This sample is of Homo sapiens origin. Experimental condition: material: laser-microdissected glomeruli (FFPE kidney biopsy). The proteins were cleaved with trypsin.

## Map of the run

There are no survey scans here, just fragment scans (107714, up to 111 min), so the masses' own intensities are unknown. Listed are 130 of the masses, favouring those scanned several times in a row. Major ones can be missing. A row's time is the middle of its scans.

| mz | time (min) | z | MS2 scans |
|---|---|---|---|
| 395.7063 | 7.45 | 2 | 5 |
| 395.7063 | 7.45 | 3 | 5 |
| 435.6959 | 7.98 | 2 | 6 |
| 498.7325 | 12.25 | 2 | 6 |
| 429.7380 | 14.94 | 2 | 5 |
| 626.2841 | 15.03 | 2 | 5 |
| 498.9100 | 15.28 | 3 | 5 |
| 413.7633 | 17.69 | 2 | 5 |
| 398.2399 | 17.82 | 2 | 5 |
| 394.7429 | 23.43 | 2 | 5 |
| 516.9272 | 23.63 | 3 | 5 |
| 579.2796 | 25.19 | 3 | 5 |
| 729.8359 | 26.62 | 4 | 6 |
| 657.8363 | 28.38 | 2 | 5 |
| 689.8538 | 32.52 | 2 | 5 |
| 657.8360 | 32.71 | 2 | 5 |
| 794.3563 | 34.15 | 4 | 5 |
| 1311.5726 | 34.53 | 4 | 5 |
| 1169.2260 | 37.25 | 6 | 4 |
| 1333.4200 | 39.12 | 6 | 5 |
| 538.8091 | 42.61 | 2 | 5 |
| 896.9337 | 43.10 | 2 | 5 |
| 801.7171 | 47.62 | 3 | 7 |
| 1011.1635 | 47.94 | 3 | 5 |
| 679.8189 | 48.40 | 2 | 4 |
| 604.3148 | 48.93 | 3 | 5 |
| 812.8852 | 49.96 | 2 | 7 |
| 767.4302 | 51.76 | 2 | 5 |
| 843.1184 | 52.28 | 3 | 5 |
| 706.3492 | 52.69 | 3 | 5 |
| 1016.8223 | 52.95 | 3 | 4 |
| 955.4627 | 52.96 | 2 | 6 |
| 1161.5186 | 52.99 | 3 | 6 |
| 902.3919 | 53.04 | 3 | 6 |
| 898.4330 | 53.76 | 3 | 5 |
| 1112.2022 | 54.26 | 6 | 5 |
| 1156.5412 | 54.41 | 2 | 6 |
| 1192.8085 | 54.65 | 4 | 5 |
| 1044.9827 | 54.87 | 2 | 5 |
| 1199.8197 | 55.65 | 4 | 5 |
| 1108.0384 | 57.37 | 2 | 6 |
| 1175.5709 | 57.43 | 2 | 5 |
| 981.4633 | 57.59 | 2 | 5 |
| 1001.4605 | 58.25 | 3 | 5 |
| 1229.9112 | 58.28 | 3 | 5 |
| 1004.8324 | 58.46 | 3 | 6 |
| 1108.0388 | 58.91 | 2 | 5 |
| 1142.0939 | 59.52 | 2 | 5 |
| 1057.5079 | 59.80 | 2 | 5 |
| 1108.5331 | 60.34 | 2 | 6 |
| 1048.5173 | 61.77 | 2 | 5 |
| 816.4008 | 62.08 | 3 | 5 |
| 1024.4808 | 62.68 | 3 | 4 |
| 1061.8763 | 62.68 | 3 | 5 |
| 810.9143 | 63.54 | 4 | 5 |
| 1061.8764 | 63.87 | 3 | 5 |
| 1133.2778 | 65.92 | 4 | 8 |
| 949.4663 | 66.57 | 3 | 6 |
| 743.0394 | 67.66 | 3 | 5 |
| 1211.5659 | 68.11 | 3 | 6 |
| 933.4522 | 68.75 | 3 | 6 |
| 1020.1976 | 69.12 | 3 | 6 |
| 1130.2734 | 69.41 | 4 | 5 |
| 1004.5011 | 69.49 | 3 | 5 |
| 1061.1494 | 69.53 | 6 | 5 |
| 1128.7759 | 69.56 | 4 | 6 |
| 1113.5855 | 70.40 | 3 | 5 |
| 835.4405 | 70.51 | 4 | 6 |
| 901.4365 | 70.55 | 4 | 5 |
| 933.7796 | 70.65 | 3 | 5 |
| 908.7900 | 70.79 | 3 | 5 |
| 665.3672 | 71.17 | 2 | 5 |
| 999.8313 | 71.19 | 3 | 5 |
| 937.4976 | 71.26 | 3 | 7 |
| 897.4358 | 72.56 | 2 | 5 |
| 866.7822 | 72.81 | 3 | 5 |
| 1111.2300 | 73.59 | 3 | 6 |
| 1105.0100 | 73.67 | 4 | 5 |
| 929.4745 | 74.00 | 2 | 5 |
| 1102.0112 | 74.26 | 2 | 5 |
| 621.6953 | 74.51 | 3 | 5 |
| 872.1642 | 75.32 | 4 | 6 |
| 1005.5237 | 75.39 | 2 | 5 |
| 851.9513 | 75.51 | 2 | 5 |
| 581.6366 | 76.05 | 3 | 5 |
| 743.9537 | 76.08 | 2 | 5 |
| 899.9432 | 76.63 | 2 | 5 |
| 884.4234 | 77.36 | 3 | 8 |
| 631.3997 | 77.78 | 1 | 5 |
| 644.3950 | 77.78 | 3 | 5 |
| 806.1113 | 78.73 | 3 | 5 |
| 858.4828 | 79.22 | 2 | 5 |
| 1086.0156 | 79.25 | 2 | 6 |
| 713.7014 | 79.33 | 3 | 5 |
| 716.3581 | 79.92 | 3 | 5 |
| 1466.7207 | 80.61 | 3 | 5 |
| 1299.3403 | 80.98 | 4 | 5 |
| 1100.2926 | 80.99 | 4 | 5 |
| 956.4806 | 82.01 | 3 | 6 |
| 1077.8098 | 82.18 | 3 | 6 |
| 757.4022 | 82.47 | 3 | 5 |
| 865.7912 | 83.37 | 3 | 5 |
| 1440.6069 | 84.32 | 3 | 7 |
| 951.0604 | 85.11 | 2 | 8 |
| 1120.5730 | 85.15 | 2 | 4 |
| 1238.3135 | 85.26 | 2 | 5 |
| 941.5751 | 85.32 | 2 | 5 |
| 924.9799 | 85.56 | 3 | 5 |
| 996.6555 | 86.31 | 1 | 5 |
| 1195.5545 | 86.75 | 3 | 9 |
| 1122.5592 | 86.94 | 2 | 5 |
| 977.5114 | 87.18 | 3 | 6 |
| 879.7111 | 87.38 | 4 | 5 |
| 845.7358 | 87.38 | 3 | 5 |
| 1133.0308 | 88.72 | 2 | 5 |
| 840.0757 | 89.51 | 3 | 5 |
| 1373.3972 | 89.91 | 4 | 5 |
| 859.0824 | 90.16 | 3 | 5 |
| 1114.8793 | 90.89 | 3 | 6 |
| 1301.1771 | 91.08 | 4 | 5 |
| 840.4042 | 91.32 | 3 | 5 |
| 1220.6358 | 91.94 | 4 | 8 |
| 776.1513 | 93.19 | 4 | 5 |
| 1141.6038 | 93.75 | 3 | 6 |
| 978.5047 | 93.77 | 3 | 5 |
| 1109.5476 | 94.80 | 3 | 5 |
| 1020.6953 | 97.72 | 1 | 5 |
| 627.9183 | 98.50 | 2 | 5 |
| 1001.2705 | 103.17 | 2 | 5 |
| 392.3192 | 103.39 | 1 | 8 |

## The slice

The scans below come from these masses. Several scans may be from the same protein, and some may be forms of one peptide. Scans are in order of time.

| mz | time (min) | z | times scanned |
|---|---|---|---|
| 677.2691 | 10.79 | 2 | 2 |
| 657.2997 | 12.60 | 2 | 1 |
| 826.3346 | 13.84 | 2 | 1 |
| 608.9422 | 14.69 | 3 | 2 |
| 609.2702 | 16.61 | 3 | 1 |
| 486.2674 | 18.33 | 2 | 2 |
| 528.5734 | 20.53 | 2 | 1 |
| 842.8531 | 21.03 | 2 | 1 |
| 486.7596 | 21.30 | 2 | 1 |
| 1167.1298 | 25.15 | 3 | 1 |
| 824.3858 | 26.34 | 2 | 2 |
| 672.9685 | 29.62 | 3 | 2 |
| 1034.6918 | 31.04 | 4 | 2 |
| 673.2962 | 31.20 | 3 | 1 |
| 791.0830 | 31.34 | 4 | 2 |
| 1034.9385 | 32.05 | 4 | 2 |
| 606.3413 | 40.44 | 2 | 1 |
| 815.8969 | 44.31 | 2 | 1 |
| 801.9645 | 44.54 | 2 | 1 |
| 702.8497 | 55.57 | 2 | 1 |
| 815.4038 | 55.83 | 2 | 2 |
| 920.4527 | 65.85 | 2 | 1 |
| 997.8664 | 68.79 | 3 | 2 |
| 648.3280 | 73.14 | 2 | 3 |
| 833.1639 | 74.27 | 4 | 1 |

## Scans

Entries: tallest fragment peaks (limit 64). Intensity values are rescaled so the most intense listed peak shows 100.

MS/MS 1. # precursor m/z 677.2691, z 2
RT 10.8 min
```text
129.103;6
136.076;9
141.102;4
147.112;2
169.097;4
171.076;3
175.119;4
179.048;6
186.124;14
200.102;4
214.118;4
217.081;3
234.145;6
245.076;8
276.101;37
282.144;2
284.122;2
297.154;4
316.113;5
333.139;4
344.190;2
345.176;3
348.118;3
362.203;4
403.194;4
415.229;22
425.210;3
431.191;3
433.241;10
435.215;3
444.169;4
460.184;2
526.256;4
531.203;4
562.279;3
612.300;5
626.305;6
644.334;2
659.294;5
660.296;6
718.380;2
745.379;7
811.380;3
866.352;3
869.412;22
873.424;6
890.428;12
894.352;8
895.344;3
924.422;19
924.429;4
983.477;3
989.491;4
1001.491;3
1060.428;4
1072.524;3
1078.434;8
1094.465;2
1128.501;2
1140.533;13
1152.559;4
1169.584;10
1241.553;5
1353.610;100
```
What it could be:
1) HQGPC(+57.02)DQAPSPC(+57.02) (65%)
2) other (35%)
Protein: Agrin (AGRN, O00468), if the peptide is right
Matched peaks: 179.048: y1; 276.101: y2; 460.184: y4; 531.203: b10-NH3++; 866.352: a8; 894.352: b8; 1060.428: b10-H2O; 1078.434: b10

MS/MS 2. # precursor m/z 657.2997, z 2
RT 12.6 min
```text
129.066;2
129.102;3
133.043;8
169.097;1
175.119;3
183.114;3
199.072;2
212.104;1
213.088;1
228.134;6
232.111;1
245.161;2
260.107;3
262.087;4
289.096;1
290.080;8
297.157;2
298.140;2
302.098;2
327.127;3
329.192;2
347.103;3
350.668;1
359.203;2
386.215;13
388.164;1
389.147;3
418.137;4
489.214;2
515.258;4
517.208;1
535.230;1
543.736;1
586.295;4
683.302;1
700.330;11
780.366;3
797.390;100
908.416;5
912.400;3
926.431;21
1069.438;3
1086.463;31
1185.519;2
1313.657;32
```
What it could be:
1) GAVC(+57.02)EPNAEGPGR (99%)
Protein: Agrin (AGRN, O00468)
Matched peaks: 129.066: b2; 133.043: imm. C(cam); 175.119: y1; 212.104: internal-PN; 228.134: b3; 232.111: internal-VC(+57.02)-CO; 260.107: internal-VC(+57.02); 262.087: internal-C(+57.02)E-CO; 290.080: internal-C(+57.02)E; 329.192: y3; 386.215: y4; 388.164: b4; 389.147: internal-VC(+57.02)E; 489.214: a5; 515.258: y5; 517.208: b5; 543.736: y10++; 586.295: y6; 700.330: y7; 780.366: y8-NH3; 797.390: y8; 908.416: y9-H2O; 926.431: y9; 1069.438: y10-NH3; 1086.463: y10

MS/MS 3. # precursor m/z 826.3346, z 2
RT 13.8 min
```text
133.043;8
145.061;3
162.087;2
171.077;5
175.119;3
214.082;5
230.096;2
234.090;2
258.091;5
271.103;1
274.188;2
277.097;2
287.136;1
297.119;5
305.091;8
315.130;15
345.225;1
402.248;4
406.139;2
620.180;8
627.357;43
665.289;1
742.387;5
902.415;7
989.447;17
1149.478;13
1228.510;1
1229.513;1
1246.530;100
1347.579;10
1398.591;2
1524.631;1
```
What it could be:
1) SGC(+57.02)TPC(+57.02)SC(+57.02)DPQGAVR (99%)
Protein: Agrin (AGRN, O00468)
Matched peaks: 133.043: imm. C(cam); 145.061: b2; 175.119: y1; 230.096: internal-PC(+57.02)-CO; 258.091: internal-PC(+57.02); 274.188: y2; 277.097: a3; 305.091: b3; 345.225: y3; 402.248: y4; 406.139: b4; 620.180: internal-PC(+57.02)SC(+57.02)D; 627.357: y6; 665.289: y12-H2O++; 742.387: y7; 902.415: y8; 989.447: y9; 1149.478: y10; 1228.510: y11-H2O; 1229.513: y11-NH3; 1246.530: y11; 1347.579: y12

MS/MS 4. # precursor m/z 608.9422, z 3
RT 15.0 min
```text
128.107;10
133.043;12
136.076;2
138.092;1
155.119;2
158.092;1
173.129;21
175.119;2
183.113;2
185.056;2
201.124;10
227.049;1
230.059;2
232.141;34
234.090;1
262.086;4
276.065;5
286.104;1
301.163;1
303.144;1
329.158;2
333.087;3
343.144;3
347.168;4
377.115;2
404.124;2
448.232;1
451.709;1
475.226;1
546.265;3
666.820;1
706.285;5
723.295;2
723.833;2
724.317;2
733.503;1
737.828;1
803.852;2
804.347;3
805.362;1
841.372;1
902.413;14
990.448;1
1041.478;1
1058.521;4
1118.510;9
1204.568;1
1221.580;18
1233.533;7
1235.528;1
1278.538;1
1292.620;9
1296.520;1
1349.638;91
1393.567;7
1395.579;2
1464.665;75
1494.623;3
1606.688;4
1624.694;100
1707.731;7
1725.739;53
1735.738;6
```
What it could be:
1) VTC(+57.02)DGAYRPVC(+57.02)AQDGR (99%)
Protein: Agrin (AGRN, O00468)
Matched peaks: 133.043: imm. C(cam); 136.076: imm. Y; 158.092: y1-NH3; 173.129: a2; 175.119: y1; 183.113: b2-H2O; 201.124: b2; 232.141: y2; 234.090: internal-TC(+57.02)-CO; 262.086: internal-TC(+57.02); 276.065: internal-C(+57.02)D; 329.158: y3-H2O; 333.087: internal-C(+57.02)DG; 343.144: b3-H2O; 347.168: y3; 377.115: internal-TC(+57.02)D; 404.124: internal-C(+57.02)DGA; 448.232: internal-GAYR; 451.709: y8++; 475.226: y4; 546.265: y5; 723.833: y13-H2O++; 724.317: y13-NH3++; 803.852: y14-H2O++; 805.362: y7; 902.413: y8; 1058.521: y9; 1221.580: y10; 1292.620: y11; 1349.638: y12; 1464.665: y13; 1606.688: y14-H2O; 1624.694: y14; 1707.731: y15-H2O; 1725.739: y15

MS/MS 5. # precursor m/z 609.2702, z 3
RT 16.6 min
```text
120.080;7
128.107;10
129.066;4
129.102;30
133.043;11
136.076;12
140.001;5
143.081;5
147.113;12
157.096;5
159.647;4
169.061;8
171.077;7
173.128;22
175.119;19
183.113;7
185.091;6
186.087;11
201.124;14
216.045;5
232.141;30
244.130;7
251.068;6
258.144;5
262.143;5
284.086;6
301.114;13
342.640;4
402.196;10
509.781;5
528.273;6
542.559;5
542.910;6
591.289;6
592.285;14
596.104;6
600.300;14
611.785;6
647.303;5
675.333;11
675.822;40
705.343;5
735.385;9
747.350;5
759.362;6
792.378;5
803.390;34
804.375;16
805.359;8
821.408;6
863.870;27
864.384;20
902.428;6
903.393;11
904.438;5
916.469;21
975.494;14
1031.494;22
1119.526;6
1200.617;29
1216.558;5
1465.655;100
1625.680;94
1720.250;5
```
Relative to scan 4, this peptide measures about 0.98 Da heavier. Shared peaks include scan 4's b2, y1 and y2. Moved by the same mass: scan 4's y8 to 903.393, y13 to 1465.655, y14 to 1625.680.
What it could be:
1) VTC(+57.02)DGAYRPVC(+57.02)AQ(+0.98)DGR (90%)
Protein: Agrin (AGRN, O00468)
Matched peaks: 129.066: internal-GA; 133.043: imm. C(cam); 136.076: imm. Y; 173.128: a2; 175.119: y1; 183.113: b2-H2O; 201.124: b2; 232.141: y2; 611.785: y10++; 647.303: y11++; 675.822: y12++; 863.870: y15++; 903.393: y8; 1119.526: b10; 1465.655: y13; 1625.680: y14

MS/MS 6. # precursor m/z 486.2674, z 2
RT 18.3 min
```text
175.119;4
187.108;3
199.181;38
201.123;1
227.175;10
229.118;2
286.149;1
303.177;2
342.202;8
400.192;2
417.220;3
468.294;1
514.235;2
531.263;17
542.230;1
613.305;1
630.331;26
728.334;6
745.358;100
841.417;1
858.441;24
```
What it could be:
1) LLDVNNQR (99%)
Protein: Agrin (AGRN, O00468)
Matched peaks: 175.119: y1; 199.181: a2; 201.123: internal-LD-CO; 227.175: b2; 229.118: internal-LD; 286.149: y2-NH3; 303.177: y2; 342.202: b3; 400.192: y3-NH3; 417.220: y3; 514.235: y4-NH3; 531.263: y4; 613.305: y5-NH3; 630.331: y5; 728.334: y6-NH3; 745.358: y6; 841.417: y7-NH3; 858.441: y7

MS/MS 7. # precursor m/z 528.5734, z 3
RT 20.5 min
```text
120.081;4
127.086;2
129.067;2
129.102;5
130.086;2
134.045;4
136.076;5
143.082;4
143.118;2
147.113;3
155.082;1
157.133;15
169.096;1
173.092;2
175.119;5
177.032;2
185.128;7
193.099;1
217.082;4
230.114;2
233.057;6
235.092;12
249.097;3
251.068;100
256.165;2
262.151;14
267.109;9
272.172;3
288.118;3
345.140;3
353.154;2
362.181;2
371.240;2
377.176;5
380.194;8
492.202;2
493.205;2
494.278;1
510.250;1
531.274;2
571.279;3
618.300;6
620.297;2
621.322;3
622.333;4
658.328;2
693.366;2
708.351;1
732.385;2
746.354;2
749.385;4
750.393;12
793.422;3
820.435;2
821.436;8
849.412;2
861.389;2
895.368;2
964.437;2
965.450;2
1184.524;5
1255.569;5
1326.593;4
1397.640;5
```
What it could be:
1) ASGHPC(+57.02)LN(+0.98)GASC(+57.02)VPR (90%)
Protein: Agrin (AGRN, O00468)
Matched peaks: 175.119: y1; 272.172: y2; 353.154: b4; 371.240: y3; 531.274: y4; 618.300: y5; 746.354: y7; 861.389: y8; 895.368: b9

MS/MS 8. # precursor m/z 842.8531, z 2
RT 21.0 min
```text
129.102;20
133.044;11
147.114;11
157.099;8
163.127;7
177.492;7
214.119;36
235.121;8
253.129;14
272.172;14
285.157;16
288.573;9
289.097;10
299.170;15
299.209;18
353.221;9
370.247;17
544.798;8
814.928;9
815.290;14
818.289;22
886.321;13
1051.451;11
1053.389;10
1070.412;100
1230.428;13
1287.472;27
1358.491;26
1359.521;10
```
What it could be:
1) GVGLAGC(+57.02)PSAC(+57.02)QC(+57.02)NPH (99%)
Protein: Agrin (AGRN, O00468)
Matched peaks: 129.102: a2; 133.044: imm. C(cam); 157.099: b2; 214.119: b3; 253.129: y2; 289.097: internal-C(+57.02)Q; 299.170: internal-GLAG; 815.290: y6; 886.321: y7; 1053.389: y9-NH3; 1070.412: y9; 1230.428: y10; 1287.472: y11; 1358.491: y12

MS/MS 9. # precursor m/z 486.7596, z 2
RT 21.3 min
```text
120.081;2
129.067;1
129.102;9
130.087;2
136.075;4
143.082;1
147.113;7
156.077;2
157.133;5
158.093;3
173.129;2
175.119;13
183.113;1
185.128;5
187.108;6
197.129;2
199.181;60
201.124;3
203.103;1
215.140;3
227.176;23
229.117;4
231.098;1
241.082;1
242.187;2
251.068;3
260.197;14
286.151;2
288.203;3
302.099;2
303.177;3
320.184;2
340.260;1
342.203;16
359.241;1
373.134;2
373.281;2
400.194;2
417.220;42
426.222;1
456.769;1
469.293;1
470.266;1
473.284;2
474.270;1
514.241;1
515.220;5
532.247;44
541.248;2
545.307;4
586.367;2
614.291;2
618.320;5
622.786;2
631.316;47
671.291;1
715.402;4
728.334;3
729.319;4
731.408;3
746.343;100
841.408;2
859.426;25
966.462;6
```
Against scan 6, this peptide measures about 0.98 Da heavier. Recurring here: scan 6's b2, b3, y1, y2 and y3. Moved by the same mass: that scan's y4 to 532.247, y5 to 631.316, y6 to 746.343, y7 to 859.426.
What it could be:
1) LLDVN(+0.98)NQR (99%)
Protein: Agrin (AGRN, O00468)
Matched peaks: 158.093: y1-NH3; 175.119: y1; 199.181: a2; 201.124: internal-LD-CO; 227.176: b2; 229.117: internal-LD; 286.151: y2-NH3; 303.177: y2; 342.203: b3; 400.194: y3-NH3; 417.220: y3; 514.241: y4-H2O; 515.220: y4-NH3; 532.247: y4; 614.291: y5-NH3; 631.316: y5; 728.334: y6-H2O; 729.319: y6-NH3; 746.343: y6; 859.426: y7

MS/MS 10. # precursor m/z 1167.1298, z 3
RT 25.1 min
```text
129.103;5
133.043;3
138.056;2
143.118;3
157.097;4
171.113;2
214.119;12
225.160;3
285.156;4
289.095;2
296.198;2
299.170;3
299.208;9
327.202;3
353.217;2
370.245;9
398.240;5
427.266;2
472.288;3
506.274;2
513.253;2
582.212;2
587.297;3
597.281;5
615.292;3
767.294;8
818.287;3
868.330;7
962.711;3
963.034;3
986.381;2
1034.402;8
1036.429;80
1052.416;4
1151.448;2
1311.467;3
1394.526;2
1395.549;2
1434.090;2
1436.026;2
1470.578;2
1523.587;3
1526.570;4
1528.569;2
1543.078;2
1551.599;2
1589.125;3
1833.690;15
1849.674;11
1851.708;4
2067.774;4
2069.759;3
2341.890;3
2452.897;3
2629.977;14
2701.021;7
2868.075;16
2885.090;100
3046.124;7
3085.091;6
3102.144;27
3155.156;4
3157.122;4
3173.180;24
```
Against scan 8, the neutral mass is about 1814.68 Da heavier. The peaks in common include that scan's b2 and b3. Shifted by that mass: that scan's y2 to 2067.774 (y19 here), y6 to 2629.977 (y23 here), y7 to 2701.021 (y24 here), y9 to 2885.090 (y26 here), y11 to 3102.144 (y28 here).
What it could be:
1) GVGLAGC(+57.02)PSAC(+57.02)QC(+57.02)NPHGSYGGTC(+57.02)DPATGQC(+57.02)SC(+57.02)R (99%)
Protein: Agrin (AGRN, O00468)
Matched peaks: 129.103: a2; 133.043: imm. C(cam); 143.118: internal-GL-CO; 157.097: b2; 171.113: internal-GL; 214.119: b3; 289.095: internal-C(+57.02)Q; 299.170: internal-GLAG; 299.208: a4; 327.202: b4; 370.245: a5; 398.240: b5; 582.212: y4; 587.297: a7; 597.281: b7-H2O; 615.292: b7; 767.294: y6; 868.330: y7; 1034.402: y19++; 1036.429: y9; 1151.448: y10; 1311.467: y11; 1394.526: y25++; 1395.549: b28++; 1526.570: y14; 1543.078: y28-NH3++; 1551.599: y28++; 1833.690: y17; 2067.774: y19; 2341.890: y21; 2452.897: y22-NH3; 2629.977: y23; 2701.021: y24; 2868.075: y26-NH3; 2885.090: y26; 3085.091: y28-NH3; 3102.144: y28; 3155.156: y29-H2O; 3173.180: y29

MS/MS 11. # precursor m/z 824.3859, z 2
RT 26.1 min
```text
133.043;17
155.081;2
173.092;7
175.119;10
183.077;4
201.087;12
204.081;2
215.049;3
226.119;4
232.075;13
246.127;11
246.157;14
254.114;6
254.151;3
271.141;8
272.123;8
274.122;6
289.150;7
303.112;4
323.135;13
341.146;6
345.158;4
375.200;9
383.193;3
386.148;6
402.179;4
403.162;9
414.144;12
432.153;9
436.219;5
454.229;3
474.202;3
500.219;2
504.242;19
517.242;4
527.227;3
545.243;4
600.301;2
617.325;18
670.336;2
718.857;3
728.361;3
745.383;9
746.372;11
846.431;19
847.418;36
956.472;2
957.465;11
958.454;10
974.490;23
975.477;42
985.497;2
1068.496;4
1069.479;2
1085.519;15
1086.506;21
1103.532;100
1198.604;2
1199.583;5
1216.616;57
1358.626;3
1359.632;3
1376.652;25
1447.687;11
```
What it could be:
1) EAAC(+57.02)LQQTQ(+0.98)IEEAR (60%)
2) EAAC(+57.02)LQQ(+0.98)TQIEEAR (25%)
3) EAAC(+57.02)LQ(+0.98)QTQIEEAR (5%)
Protein: Agrin (AGRN, O00468)
Matched peaks (top candidate): 133.043: imm. C(cam); 173.092: a2; 175.119: y1; 183.077: b2-H2O; 201.087: b2; 204.081: internal-AC(+57.02)-CO; 232.075: internal-AC(+57.02); 246.127: internal-C(+57.02)L-CO; 246.157: y2; 254.114: b3-H2O; 272.123: b3; 274.122: internal-C(+57.02)L; 303.112: internal-AAC(+57.02); 345.158: internal-AC(+57.02)L; 375.200: y3; 402.179: internal-C(+57.02)LQ; 414.144: b4-H2O; 432.153: b4; 504.242: y4; 517.242: a5; 527.227: b5-H2O; 545.243: b5; 600.301: y5-NH3; 617.325: y5; 728.361: y6-H2O; 746.372: y6; 847.418: y7; 957.465: y8-H2O; 958.454: y8-NH3; 975.477: y8; 1085.519: y9-H2O; 1086.506: y9-NH3; 1103.532: y9; 1198.604: y10-H2O; 1199.583: y10-NH3; 1216.616: y10; 1358.626: y11-H2O; 1359.632: y11-NH3; 1376.652: y11; 1447.687: y12

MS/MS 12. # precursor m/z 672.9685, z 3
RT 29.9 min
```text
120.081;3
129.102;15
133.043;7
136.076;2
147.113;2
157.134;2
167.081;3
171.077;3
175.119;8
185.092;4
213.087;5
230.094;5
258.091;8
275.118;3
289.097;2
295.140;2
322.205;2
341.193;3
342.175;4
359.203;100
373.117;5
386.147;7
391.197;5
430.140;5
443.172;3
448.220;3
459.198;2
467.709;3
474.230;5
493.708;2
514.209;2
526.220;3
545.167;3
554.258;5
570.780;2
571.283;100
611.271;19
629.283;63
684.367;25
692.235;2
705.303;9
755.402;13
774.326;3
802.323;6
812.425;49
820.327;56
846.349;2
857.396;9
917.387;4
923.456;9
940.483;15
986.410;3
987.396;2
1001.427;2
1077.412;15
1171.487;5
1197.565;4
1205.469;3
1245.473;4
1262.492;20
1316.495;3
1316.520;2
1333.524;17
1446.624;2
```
What it could be:
1) KFDGPC(+57.02)DPC(+57.02)QGALPDPSR (99%)
Protein: Agrin (AGRN, O00468)
Matched peaks: 120.081: imm. F; 133.043: imm. C(cam); 167.081: internal-PS-H2O; 175.119: y1; 185.092: internal-PS; 213.087: internal-DP; 230.094: internal-PC(+57.02)-CO; 258.091: internal-PC(+57.02); 289.097: internal-C(+57.02)Q; 341.193: y3-H2O; 342.175: y3-NH3; 359.203: y3; 373.117: internal-PC(+57.02)D; 386.147: internal-PC(+57.02)Q; 391.197: b3; 430.140: internal-DGPC(+57.02); 443.172: internal-PC(+57.02)QG; 448.220: b4; 459.198: b8++; 474.230: y4; 514.209: internal-PC(+57.02)QGA; 554.258: y5-NH3; 571.283: y5; 684.367: y6; 705.303: b6; 755.402: y7; 802.323: b7-H2O; 812.425: y8; 820.327: b7; 917.387: b8; 923.456: y9-NH3; 940.483: y9; 1077.412: b9; 1197.565: y11; 1205.469: b10; 1245.473: b11-NH3; 1262.492: b11; 1316.495: b12-NH3; 1333.524: b12; 1446.624: b13

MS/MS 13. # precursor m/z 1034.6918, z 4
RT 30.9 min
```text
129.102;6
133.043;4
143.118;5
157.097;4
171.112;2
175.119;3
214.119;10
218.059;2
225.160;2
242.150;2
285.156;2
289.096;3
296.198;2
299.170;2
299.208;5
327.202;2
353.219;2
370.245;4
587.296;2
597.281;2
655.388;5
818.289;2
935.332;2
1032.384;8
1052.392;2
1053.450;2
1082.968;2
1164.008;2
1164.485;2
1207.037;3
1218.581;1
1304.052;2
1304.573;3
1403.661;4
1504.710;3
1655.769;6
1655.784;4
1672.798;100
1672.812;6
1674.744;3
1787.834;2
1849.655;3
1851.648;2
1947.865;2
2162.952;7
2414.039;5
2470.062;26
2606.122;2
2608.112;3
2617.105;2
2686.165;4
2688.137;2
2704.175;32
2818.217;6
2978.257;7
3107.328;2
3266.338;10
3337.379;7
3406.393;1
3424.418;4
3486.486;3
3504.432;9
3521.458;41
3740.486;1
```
Relative to scan 10, the neutral mass is about 636.37 Da heavier. Recurring here: scan 10's b2, b3 and b4. Moved by the same mass: that scan's y4 to 1218.581 (y11 here), y6 to 1403.661 (y13 here), y7 to 1504.710 (y14 here), y9 to 1672.798 (y16 here), y10 to 1787.834 (y17 here).
What it could be:
1) GVGLAGC(+57.02)PSAC(+57.02)QC(+57.02)NPHGSYGGTC(+57.02)DPATGQC(+57.02)SC(+57.02)RPGVGGLR (99%)
Protein: Agrin (AGRN, O00468)
Matched peaks: 129.102: a2; 133.043: imm. C(cam); 143.118: internal-GL-CO; 157.097: b2; 171.112: internal-GL; 175.119: y1; 214.119: b3; 218.059: internal-GC(+57.02); 242.150: internal-GLA; 289.096: internal-C(+57.02)Q; 299.170: internal-GLAG; 299.208: a4; 327.202: b4; 597.281: b7-H2O; 655.388: y7; 1218.581: y11; 1403.661: y13; 1504.710: y14; 1655.769: y16-NH3; 1672.798: y16; 1787.834: y17; 1947.865: y18; 2162.952: y21; 2470.062: y24; 2686.165: y26-H2O; 2704.175: y26; 2818.217: y27; 2978.257: y28; 3266.338: y30; 3337.379: y31; 3406.393: y32-H2O; 3424.418: y32; 3504.432: y33-NH3; 3521.458: y33

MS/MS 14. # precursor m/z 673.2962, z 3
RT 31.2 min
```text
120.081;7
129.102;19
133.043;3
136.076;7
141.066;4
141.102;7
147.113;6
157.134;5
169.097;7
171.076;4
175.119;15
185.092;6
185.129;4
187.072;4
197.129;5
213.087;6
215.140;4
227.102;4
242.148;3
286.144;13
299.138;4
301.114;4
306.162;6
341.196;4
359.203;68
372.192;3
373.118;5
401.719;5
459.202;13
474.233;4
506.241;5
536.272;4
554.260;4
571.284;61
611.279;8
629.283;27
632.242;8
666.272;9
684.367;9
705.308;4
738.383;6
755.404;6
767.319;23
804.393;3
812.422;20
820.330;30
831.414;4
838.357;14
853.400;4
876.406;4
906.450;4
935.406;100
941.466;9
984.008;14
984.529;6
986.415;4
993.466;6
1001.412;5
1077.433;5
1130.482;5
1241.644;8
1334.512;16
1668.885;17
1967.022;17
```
Compared with scan 12, the neutral mass is about 0.98 Da heavier. Shared peaks include scan 12's b7, y1, y3, y4, y5, y6, y7 and y8. Shifted by that mass: that scan's b12 to 1334.512, y9 to 941.466.
What it could be:
1) KFDGPC(+57.02)DPC(+57.02)Q(+0.98)GALPDPSR (99%)
Protein: Agrin (AGRN, O00468)
Matched peaks: 120.081: imm. F; 133.043: imm. C(cam); 157.134: internal-AL-CO; 175.119: y1; 185.092: internal-PS; 185.129: internal-AL; 187.072: internal-Q(+0.98)G; 213.087: internal-DP; 242.148: internal-GAL; 286.144: y5++; 341.196: y3-H2O; 359.203: y3; 373.118: internal-PC(+57.02)D; 474.233: y4; 554.260: y5-NH3; 571.284: y5; 632.242: b11++; 684.367: y6; 705.308: b6; 738.383: y7-NH3; 755.404: y7; 812.422: y8; 820.330: b7; 941.466: y9; 1334.512: b12

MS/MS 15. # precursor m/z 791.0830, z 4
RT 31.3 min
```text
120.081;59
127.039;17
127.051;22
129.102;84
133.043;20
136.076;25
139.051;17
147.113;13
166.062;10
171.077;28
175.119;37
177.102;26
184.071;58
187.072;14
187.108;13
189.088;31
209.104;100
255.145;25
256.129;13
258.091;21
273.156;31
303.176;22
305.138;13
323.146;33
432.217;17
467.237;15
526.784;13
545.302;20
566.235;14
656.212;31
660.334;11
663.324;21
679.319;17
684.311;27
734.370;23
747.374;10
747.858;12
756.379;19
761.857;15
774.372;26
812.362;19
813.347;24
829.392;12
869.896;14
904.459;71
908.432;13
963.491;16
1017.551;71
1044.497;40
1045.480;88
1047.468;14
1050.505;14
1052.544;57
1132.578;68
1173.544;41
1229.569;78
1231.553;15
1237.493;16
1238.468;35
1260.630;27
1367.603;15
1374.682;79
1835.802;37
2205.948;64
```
What it could be:
1) GSGVGEC(+57.02)GDHPC(+57.02)LPN(+0.98)PC(+57.02)HGGAPC(+57.02)QNLEAGR (40%)
2) GSGVGEC(+57.02)GDHPC(+57.02)LPNPC(+57.02)HGGAPC(+57.02)QN(+0.98)LEAGR (40%)
3) other (20%)
Protein: Agrin (AGRN, O00468), if the peptide is right
Matched peaks (top candidate): 127.051: b2-H2O; 133.043: imm. C(cam); 175.119: y1; 184.071: b3-H2O; 273.156: y5++; 303.176: y3; 323.146: internal-HGGA; 432.217: y4; 545.302: y5; 812.362: y15++; 1044.497: y9; 1229.569: y12; 1835.802: y17; 2205.948: y20

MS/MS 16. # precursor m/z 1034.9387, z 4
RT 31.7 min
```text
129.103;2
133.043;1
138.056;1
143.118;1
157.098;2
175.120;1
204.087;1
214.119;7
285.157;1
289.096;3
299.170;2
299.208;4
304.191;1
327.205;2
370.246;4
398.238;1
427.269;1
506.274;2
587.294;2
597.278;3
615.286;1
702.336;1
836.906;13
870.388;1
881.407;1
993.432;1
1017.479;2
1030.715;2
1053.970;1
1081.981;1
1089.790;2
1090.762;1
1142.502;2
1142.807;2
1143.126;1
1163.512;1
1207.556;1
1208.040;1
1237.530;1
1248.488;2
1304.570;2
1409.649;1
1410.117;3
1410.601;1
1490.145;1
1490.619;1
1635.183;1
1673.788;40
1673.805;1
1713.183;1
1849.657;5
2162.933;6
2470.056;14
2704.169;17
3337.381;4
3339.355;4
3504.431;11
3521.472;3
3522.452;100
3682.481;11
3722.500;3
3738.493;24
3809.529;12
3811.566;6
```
Relative to scan 13, the neutral mass is about 0.99 Da heavier. Shared peaks include scan 13's b2, b3, b4, y1, y21, y24 and y26. Shifted by that mass: scan 13's y33 to 3522.452.
What it could be:
1) GVGLAGC(+57.02)PSAC(+57.02)QC(+57.02)N(+0.98)PHGSYGGTC(+57.02)DPATGQC(+57.02)SC(+57.02)RPGVGGLR (75%)
2) other (25%)
Protein: Agrin (AGRN, O00468), if the peptide is right
Matched peaks: 129.103: a2; 133.043: imm. C(cam); 157.098: b2; 175.120: y1; 214.119: b3; 289.096: internal-C(+57.02)Q; 299.170: internal-GLAG; 299.208: a4; 327.205: b4; 370.246: a5; 398.238: b5; 587.294: a7; 597.278: b7-H2O; 615.286: b7; 702.336: y13++; 836.906: y16++; 1081.981: y21++; 1089.790: y30+++; 1163.512: y22++; 1410.117: y27++; 1490.145: y28++; 1713.183: y32++; 2162.933: y21; 2470.056: y24; 2704.169: y26; 3504.431: y33-H2O; 3522.452: y33; 3682.481: y34; 3722.500: y35-NH3

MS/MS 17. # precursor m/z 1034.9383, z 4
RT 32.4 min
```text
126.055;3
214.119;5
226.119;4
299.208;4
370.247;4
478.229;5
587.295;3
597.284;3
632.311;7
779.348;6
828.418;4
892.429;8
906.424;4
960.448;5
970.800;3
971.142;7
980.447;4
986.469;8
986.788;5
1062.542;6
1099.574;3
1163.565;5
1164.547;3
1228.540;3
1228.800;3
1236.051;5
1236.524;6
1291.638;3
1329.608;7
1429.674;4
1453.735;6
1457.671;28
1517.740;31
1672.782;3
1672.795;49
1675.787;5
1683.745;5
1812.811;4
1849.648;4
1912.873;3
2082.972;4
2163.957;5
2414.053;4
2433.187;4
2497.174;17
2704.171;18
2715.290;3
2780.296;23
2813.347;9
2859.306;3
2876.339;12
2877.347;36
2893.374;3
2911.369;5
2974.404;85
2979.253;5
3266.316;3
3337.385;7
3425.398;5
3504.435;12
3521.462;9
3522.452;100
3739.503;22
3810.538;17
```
What it could be:
1) GVGLAGC(+57.02)PSAC(+57.02)QC(+57.02)N(+0.98)PHGSYGGTC(+57.02)DPATGQC(+57.02)SC(+57.02)RPGVGGLR (35%)
2) GVGLAGC(+57.02)PSAC(+57.02)Q(+0.98)C(+57.02)NPHGSYGGTC(+57.02)DPATGQC(+57.02)SC(+57.02)RPGVGGLR (15%)
3) other (50%)
Protein: Agrin (AGRN, O00468), if the peptide is right
Matched peaks (top candidate): 214.119: b3; 597.284: b7-H2O; 1329.608: y12-NH3; 1672.795: y16; 2704.171: y26; 2979.253: y28; 3425.398: y32; 3504.435: y33-H2O; 3522.452: y33; 3739.503: y35; 3810.538: y36

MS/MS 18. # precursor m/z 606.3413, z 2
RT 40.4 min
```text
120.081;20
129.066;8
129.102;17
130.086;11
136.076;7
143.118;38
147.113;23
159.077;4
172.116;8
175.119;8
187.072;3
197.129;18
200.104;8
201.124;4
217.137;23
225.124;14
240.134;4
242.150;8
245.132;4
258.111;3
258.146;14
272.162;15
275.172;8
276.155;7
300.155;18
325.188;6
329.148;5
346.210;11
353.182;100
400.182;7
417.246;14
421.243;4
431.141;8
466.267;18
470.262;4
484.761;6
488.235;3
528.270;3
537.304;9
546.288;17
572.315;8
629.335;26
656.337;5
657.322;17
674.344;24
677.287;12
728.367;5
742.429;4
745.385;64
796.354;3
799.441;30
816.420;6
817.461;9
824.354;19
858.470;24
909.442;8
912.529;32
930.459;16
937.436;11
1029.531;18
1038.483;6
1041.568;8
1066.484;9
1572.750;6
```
What it could be:
1) (+57.02)-LELGIGPGAATR (85%)
2) other (15%)
Protein: Agrin (AGRN, O00468)
Matched peaks: 143.118: a1; 175.119: y1; 200.104: internal-GAA; 272.162: a2; 300.155: b2; 325.188: internal-GIGP; 470.262: b4; 572.315: y6; 629.335: y7; 742.429: y8; 799.441: y9; 912.529: y10; 1041.568: y11

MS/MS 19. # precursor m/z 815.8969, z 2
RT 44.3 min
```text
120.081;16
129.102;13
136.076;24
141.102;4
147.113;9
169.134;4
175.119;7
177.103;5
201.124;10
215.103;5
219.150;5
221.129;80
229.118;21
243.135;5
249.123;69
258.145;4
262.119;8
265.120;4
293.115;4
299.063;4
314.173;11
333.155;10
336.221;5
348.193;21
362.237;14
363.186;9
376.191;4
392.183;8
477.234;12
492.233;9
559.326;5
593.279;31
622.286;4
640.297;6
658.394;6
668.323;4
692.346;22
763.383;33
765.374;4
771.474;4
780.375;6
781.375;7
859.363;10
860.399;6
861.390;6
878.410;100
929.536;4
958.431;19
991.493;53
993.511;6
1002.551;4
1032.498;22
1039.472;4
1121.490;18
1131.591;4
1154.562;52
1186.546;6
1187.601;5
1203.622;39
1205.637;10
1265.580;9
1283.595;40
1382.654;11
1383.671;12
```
What it could be:
1) TFVEYLN(+0.98)AVTESEK (99%)
Protein: a variant or close relative of Agrin (AGRN, O00468)
Matched peaks: 120.081: imm. F; 129.102: y1-H2O; 136.076: imm. Y; 147.113: y1; 201.124: internal-VT; 221.129: a2; 229.118: internal-VE; 249.123: b2; 258.145: y2-H2O; 265.120: internal-EY-CO; 293.115: internal-EY; 348.193: b3; 363.186: y3; 392.183: internal-VEY; 477.234: b4; 492.233: y4; 593.279: y5; 622.286: b5-H2O; 640.297: b5; 692.346: y6; 763.383: y7; 765.374: y13++; 860.399: y8-H2O; 861.390: y8-NH3; 878.410: y8; 991.493: y9; 1154.562: y10; 1265.580: y11-H2O; 1283.595: y11; 1382.654: y12

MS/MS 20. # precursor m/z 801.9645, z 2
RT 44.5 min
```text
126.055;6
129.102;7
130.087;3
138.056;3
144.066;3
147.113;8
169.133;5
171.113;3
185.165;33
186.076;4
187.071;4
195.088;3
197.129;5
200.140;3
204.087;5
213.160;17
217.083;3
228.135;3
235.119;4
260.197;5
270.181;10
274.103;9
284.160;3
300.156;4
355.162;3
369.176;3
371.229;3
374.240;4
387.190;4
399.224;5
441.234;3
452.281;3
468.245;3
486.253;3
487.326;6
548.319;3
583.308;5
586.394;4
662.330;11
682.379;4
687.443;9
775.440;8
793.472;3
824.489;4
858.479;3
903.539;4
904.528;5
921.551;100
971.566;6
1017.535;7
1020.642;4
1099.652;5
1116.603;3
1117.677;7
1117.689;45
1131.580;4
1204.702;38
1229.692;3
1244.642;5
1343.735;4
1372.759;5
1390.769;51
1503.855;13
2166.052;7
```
What it could be:
1) VLGESPVPHTVLNLK (99%)
Protein: a variant or close relative of Agrin (AGRN, O00468)
Matched peaks: 129.102: y1-H2O; 130.087: y1-NH3; 147.113: y1; 169.133: internal-PV-CO; 171.113: internal-LG; 185.165: a2; 187.071: internal-GE; 197.129: internal-PV; 200.140: internal-LN-CO; 213.160: b2; 217.083: internal-ES; 228.135: internal-LN; 235.119: internal-PH; 260.197: y2; 270.181: b3; 274.103: internal-GES; 284.160: internal-SPV; 300.156: internal-LGE; 371.229: a4; 374.240: y3; 387.190: internal-LGES; 399.224: b4; 468.245: b5-H2O; 486.253: b5; 487.326: y4; 548.319: internal-PHTVL; 583.308: b6; 586.394: y5; 682.379: b7; 687.443: y6; 903.539: y8-H2O; 904.528: y8-NH3; 921.551: y8; 1017.535: b10; 1099.652: y10-H2O; 1116.603: b11; 1117.677: y10; 1204.702: y11; 1229.692: b12; 1343.735: b13; 1372.759: y13-H2O; 1390.769: y13; 1503.855: y14

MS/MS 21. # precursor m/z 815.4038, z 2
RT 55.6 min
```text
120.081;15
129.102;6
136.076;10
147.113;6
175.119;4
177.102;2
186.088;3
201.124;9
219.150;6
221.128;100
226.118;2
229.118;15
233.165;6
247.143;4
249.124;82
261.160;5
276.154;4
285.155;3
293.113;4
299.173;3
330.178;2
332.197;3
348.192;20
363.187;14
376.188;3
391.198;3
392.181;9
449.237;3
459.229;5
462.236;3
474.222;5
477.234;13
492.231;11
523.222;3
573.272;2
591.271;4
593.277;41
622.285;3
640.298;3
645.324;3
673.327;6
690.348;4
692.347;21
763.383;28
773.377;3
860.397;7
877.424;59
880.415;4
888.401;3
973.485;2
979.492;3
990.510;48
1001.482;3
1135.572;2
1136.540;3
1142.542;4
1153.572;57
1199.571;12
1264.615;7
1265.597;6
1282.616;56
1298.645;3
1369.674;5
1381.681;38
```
Relative to scan 19, the neutral mass is about 0.99 Da lighter. Shared peaks include scan 19's b4, b5, y1, y3, y4, y5, y6 and y7. Shifted by that mass: that scan's y8 to 877.424, y9 to 990.510, y10 to 1153.572, y11 to 1282.616, y12 to 1381.681.
What it could be:
1) TFVEYLNAVTESEK (99%)
Protein: a variant or close relative of Agrin (AGRN, O00468)
Matched peaks: 120.081: imm. F; 129.102: y1-H2O; 136.076: imm. Y; 147.113: y1; 186.088: internal-NA; 201.124: internal-VT; 219.150: internal-FV-CO; 221.128: a2; 229.118: internal-VE; 247.143: internal-FV; 249.124: b2; 276.154: y2; 285.155: internal-NAV; 293.113: internal-EY; 299.173: internal-LNA; 330.178: b3-H2O; 348.192: b3; 363.187: y3; 376.188: internal-FVE; 391.198: internal-YLN; 392.181: internal-VEY; 449.237: a4; 462.236: internal-YLNA; 474.222: y4-H2O; 477.234: b4; 492.231: y4; 593.277: y5; 622.285: b5-H2O; 640.298: b5; 692.347: y6; 763.383: y7; 860.397: y8-NH3; 877.424: y8; 973.485: y9-NH3; 990.510: y9; 1135.572: y10-H2O; 1136.540: y10-NH3; 1153.572: y10; 1264.615: y11-H2O; 1265.597: y11-NH3; 1282.616: y11; 1381.681: y12

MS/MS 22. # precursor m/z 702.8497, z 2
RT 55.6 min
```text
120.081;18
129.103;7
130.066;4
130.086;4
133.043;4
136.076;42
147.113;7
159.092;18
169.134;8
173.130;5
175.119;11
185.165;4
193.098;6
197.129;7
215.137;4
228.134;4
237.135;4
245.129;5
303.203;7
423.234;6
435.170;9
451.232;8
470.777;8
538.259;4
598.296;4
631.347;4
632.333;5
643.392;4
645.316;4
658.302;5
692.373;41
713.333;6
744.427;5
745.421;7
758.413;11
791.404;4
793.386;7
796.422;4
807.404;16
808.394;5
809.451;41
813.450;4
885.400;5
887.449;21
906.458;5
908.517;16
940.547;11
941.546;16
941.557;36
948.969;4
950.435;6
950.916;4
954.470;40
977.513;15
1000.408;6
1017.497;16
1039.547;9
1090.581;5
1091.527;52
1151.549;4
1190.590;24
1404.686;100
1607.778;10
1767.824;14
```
What it could be:
1) VDVHFDPTTAFR (99%)
Protein: Agrin (AGRN, O00468)
Matched peaks: 120.081: imm. F; 175.119: y1; 423.234: a4; 451.232: b4; 598.296: b5; 692.373: y6; 713.333: b6; 807.404: y7; 954.470: y8; 1091.527: y9; 1190.590: y10; 1404.686: prec

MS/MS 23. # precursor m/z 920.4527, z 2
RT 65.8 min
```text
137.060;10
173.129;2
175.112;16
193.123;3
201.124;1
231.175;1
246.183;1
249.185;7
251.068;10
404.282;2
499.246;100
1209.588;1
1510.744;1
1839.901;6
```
What it could be:
1) SIESTLDDLFRN(+0.98)SDVK (60%)
2) SIESTLDDLFR(+0.98)NSDVK (20%)
3) other (20%)
Protein: Agrin (AGRN, O00468), if the peptide is right
Matched peaks (top candidate): 173.129: a2; 201.124: b2; 246.183: y2; 1209.588: y10; 1510.744: y13; 1839.901: prec

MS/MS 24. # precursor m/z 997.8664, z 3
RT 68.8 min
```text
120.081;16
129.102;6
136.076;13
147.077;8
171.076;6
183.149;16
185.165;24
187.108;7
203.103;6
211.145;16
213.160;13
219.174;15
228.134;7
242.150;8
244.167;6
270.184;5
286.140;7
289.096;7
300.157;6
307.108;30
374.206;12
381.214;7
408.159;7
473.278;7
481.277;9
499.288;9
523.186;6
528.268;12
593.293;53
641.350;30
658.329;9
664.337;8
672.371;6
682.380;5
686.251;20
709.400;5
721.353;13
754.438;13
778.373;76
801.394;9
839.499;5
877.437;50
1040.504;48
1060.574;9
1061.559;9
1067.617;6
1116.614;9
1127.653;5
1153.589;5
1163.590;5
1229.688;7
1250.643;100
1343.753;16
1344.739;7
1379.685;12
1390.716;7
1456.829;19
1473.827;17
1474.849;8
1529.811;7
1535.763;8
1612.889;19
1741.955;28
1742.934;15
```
Compared with scan 20, this peptide measures about 1388.66 Da heavier. The peaks in common include that scan's b2, b3, b7, b11, b12 and b13. Shifted by that mass: that scan's y1 to 1535.763 (y14 here).
What it could be:
1) VLGESPVPHTVLNLK(+27.99)EPLYVGGAPDFSK (90%)
Protein: a variant or close relative of Agrin (AGRN, O00468)
Matched peaks: 120.081: imm. F; 129.102: y1-H2O; 136.076: imm. Y; 183.149: internal-PL-CO; 185.165: a2; 211.145: internal-PL; 213.160: b2; 228.134: internal-LN; 270.184: b3; 286.140: internal-K(+27.99)E; 300.157: internal-LGE; 374.206: internal-PLY; 381.214: y3; 473.278: internal-PLYV; 593.293: y5; 664.337: y6; 672.371: b13++; 682.380: b7; 721.353: y7; 778.373: y8; 877.437: y9; 1040.504: y10; 1116.614: b11; 1153.589: y11; 1229.688: b12; 1250.643: y12; 1343.753: b13; 1379.685: y13; 1456.829: b14; 1535.763: y14; 1612.889: b15; 1741.955: b16

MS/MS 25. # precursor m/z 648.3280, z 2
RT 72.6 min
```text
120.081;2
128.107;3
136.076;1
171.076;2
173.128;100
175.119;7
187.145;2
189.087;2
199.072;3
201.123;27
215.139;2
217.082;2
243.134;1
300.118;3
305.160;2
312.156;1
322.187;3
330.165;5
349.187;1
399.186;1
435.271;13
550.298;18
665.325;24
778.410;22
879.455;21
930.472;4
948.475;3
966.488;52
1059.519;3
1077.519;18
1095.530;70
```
What it could be:
1) SIESTLDDLFR (99%)
Protein: Agrin (AGRN, O00468)
Matched peaks: 120.081: imm. F; 171.076: internal-ST-H2O; 173.128: a2; 175.119: y1; 187.145: internal-TL-CO; 189.087: internal-ST; 199.072: internal-ES-H2O; 201.123: b2; 215.139: internal-TL; 217.082: internal-ES; 243.134: internal-IE; 305.160: y2-NH3; 312.156: b3-H2O; 322.187: y2; 330.165: b3; 399.186: b4-H2O; 435.271: y3; 550.298: y4; 665.325: y5; 778.410: y6; 879.455: y7; 948.475: y8-H2O; 966.488: y8; 1077.519: y9-H2O; 1095.530: y9

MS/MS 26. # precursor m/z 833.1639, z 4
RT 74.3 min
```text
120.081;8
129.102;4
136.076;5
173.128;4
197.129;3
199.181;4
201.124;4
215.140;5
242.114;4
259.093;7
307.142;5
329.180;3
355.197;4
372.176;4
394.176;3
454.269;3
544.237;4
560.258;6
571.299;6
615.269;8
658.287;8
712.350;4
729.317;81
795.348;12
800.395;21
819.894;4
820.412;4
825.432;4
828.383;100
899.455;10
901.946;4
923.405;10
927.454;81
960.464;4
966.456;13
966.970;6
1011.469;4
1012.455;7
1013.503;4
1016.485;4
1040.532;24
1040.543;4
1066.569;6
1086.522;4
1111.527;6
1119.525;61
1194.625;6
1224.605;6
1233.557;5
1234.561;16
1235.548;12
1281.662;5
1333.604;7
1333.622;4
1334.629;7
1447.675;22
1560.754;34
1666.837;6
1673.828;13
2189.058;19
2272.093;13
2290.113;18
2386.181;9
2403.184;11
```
What it could be:
1) REEEANVVLTGTVEEILNVDPVQHTYSC(+57.02)K (99%)
Protein: Agrin (AGRN, O00468)
Matched peaks: 129.102: y1-H2O; 136.076: imm. Y; 173.128: internal-TV-CO; 197.129: internal-PV; 201.124: internal-TV; 215.140: internal-LT; 259.093: internal-EE; 307.142: y2; 372.176: internal-EEI; 394.176: y3; 544.237: b4; 560.258: y9++; 571.299: b10++; 615.269: b5; 658.287: y5; 729.317: b6; 795.348: y6; 800.395: a7; 819.894: b15-H2O++; 828.383: b7; 899.455: a8; 901.946: y15++; 923.405: y7; 927.454: b8; 966.456: y16++; 1040.532: b9; 1086.522: y19-NH3++; 1119.525: y9; 1234.561: y10; 1281.662: b12-H2O; 1333.622: y11; 1447.675: y12; 1560.754: y13; 1673.828: y14; 2189.058: y19; 2272.093: y20-H2O; 2290.113: y20; 2386.181: y21-NH3; 2403.184: y21

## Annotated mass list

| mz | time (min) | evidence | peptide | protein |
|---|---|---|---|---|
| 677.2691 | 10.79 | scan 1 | HQGPC(+57.02)DQAPSPC(+57.02) (uncertain) | AGRN, if the peptide is right |
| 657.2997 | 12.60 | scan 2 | GAVC(+57.02)EPNAEGPGR | AGRN |
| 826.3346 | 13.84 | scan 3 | SGC(+57.02)TPC(+57.02)SC(+57.02)DPQGAVR | AGRN |
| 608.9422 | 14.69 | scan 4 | VTC(+57.02)DGAYRPVC(+57.02)AQDGR | AGRN |
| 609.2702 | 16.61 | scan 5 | VTC(+57.02)DGAYRPVC(+57.02)AQ(+0.98)DGR | AGRN |
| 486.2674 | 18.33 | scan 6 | LLDVNNQR | AGRN |
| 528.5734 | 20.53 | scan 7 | ASGHPC(+57.02)LN(+0.98)GASC(+57.02)VPR | AGRN |
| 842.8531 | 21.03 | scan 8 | GVGLAGC(+57.02)PSAC(+57.02)QC(+57.02)NPH | AGRN |
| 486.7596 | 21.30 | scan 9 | LLDVN(+0.98)NQR | AGRN |
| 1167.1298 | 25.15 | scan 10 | GVGLAGC(+57.02)PSAC(+57.02)QC(+57.02)NPHGSYGGTC(+57.02)DPATGQC(+57.02)SC(+57.02)R | AGRN |
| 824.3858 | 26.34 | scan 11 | EAAC(+57.02)LQQTQ(+0.98)IEEAR (site uncertain) | AGRN |
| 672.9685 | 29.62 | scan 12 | KFDGPC(+57.02)DPC(+57.02)QGALPDPSR | AGRN |
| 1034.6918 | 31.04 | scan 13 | GVGLAGC(+57.02)PSAC(+57.02)QC(+57.02)NPHGSYGGTC(+57.02)DPATGQC(+57.02)SC(+57.02)RPGVGGLR | AGRN |
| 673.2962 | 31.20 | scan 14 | KFDGPC(+57.02)DPC(+57.02)Q(+0.98)GALPDPSR | AGRN |
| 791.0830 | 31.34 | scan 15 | GSGVGEC(+57.02)GDHPC(+57.02)LPN(+0.98)PC(+57.02)HGGAPC(+57.02)QNLEAGR (only a guess) | AGRN, if the peptide is right |
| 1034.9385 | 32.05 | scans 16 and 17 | GVGLAGC(+57.02)PSAC(+57.02)QC(+57.02)N(+0.98)PHGSYGGTC(+57.02)DPATGQC(+57.02)SC(+57.02)RPGVGGLR (uncertain) | AGRN, if the peptide is right |
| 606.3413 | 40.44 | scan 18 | (+57.02)-LELGIGPGAATR | AGRN |
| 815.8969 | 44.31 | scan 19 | TFVEYLN(+0.98)AVTESEK | a variant or close relative of AGRN |
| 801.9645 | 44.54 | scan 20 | VLGESPVPHTVLNLK | a variant or close relative of AGRN |
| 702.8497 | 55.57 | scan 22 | VDVHFDPTTAFR | AGRN |
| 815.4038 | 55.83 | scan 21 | TFVEYLNAVTESEK | a variant or close relative of AGRN |
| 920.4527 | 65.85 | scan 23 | SIESTLDDLFRN(+0.98)SDVK (uncertain) | AGRN, if the peptide is right |
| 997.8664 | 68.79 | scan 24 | VLGESPVPHTVLNLK(+27.99)EPLYVGGAPDFSK | a variant or close relative of AGRN |
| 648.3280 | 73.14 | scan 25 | SIESTLDDLFR | AGRN |
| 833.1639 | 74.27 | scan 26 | REEEANVVLTGTVEEILNVDPVQHTYSC(+57.02)K | AGRN |

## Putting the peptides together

- Scans 2, 3, 4, 5, 6, 7, 8, 9, 10, 11, 12, 13, 14, 18, 19, 20, 21, 22, 24, 25 and 26: 17 peptides of Agrin (AGRN, O00468) or of its close relatives. Scans 1, 15, 16, 17 and 23 may belong here too.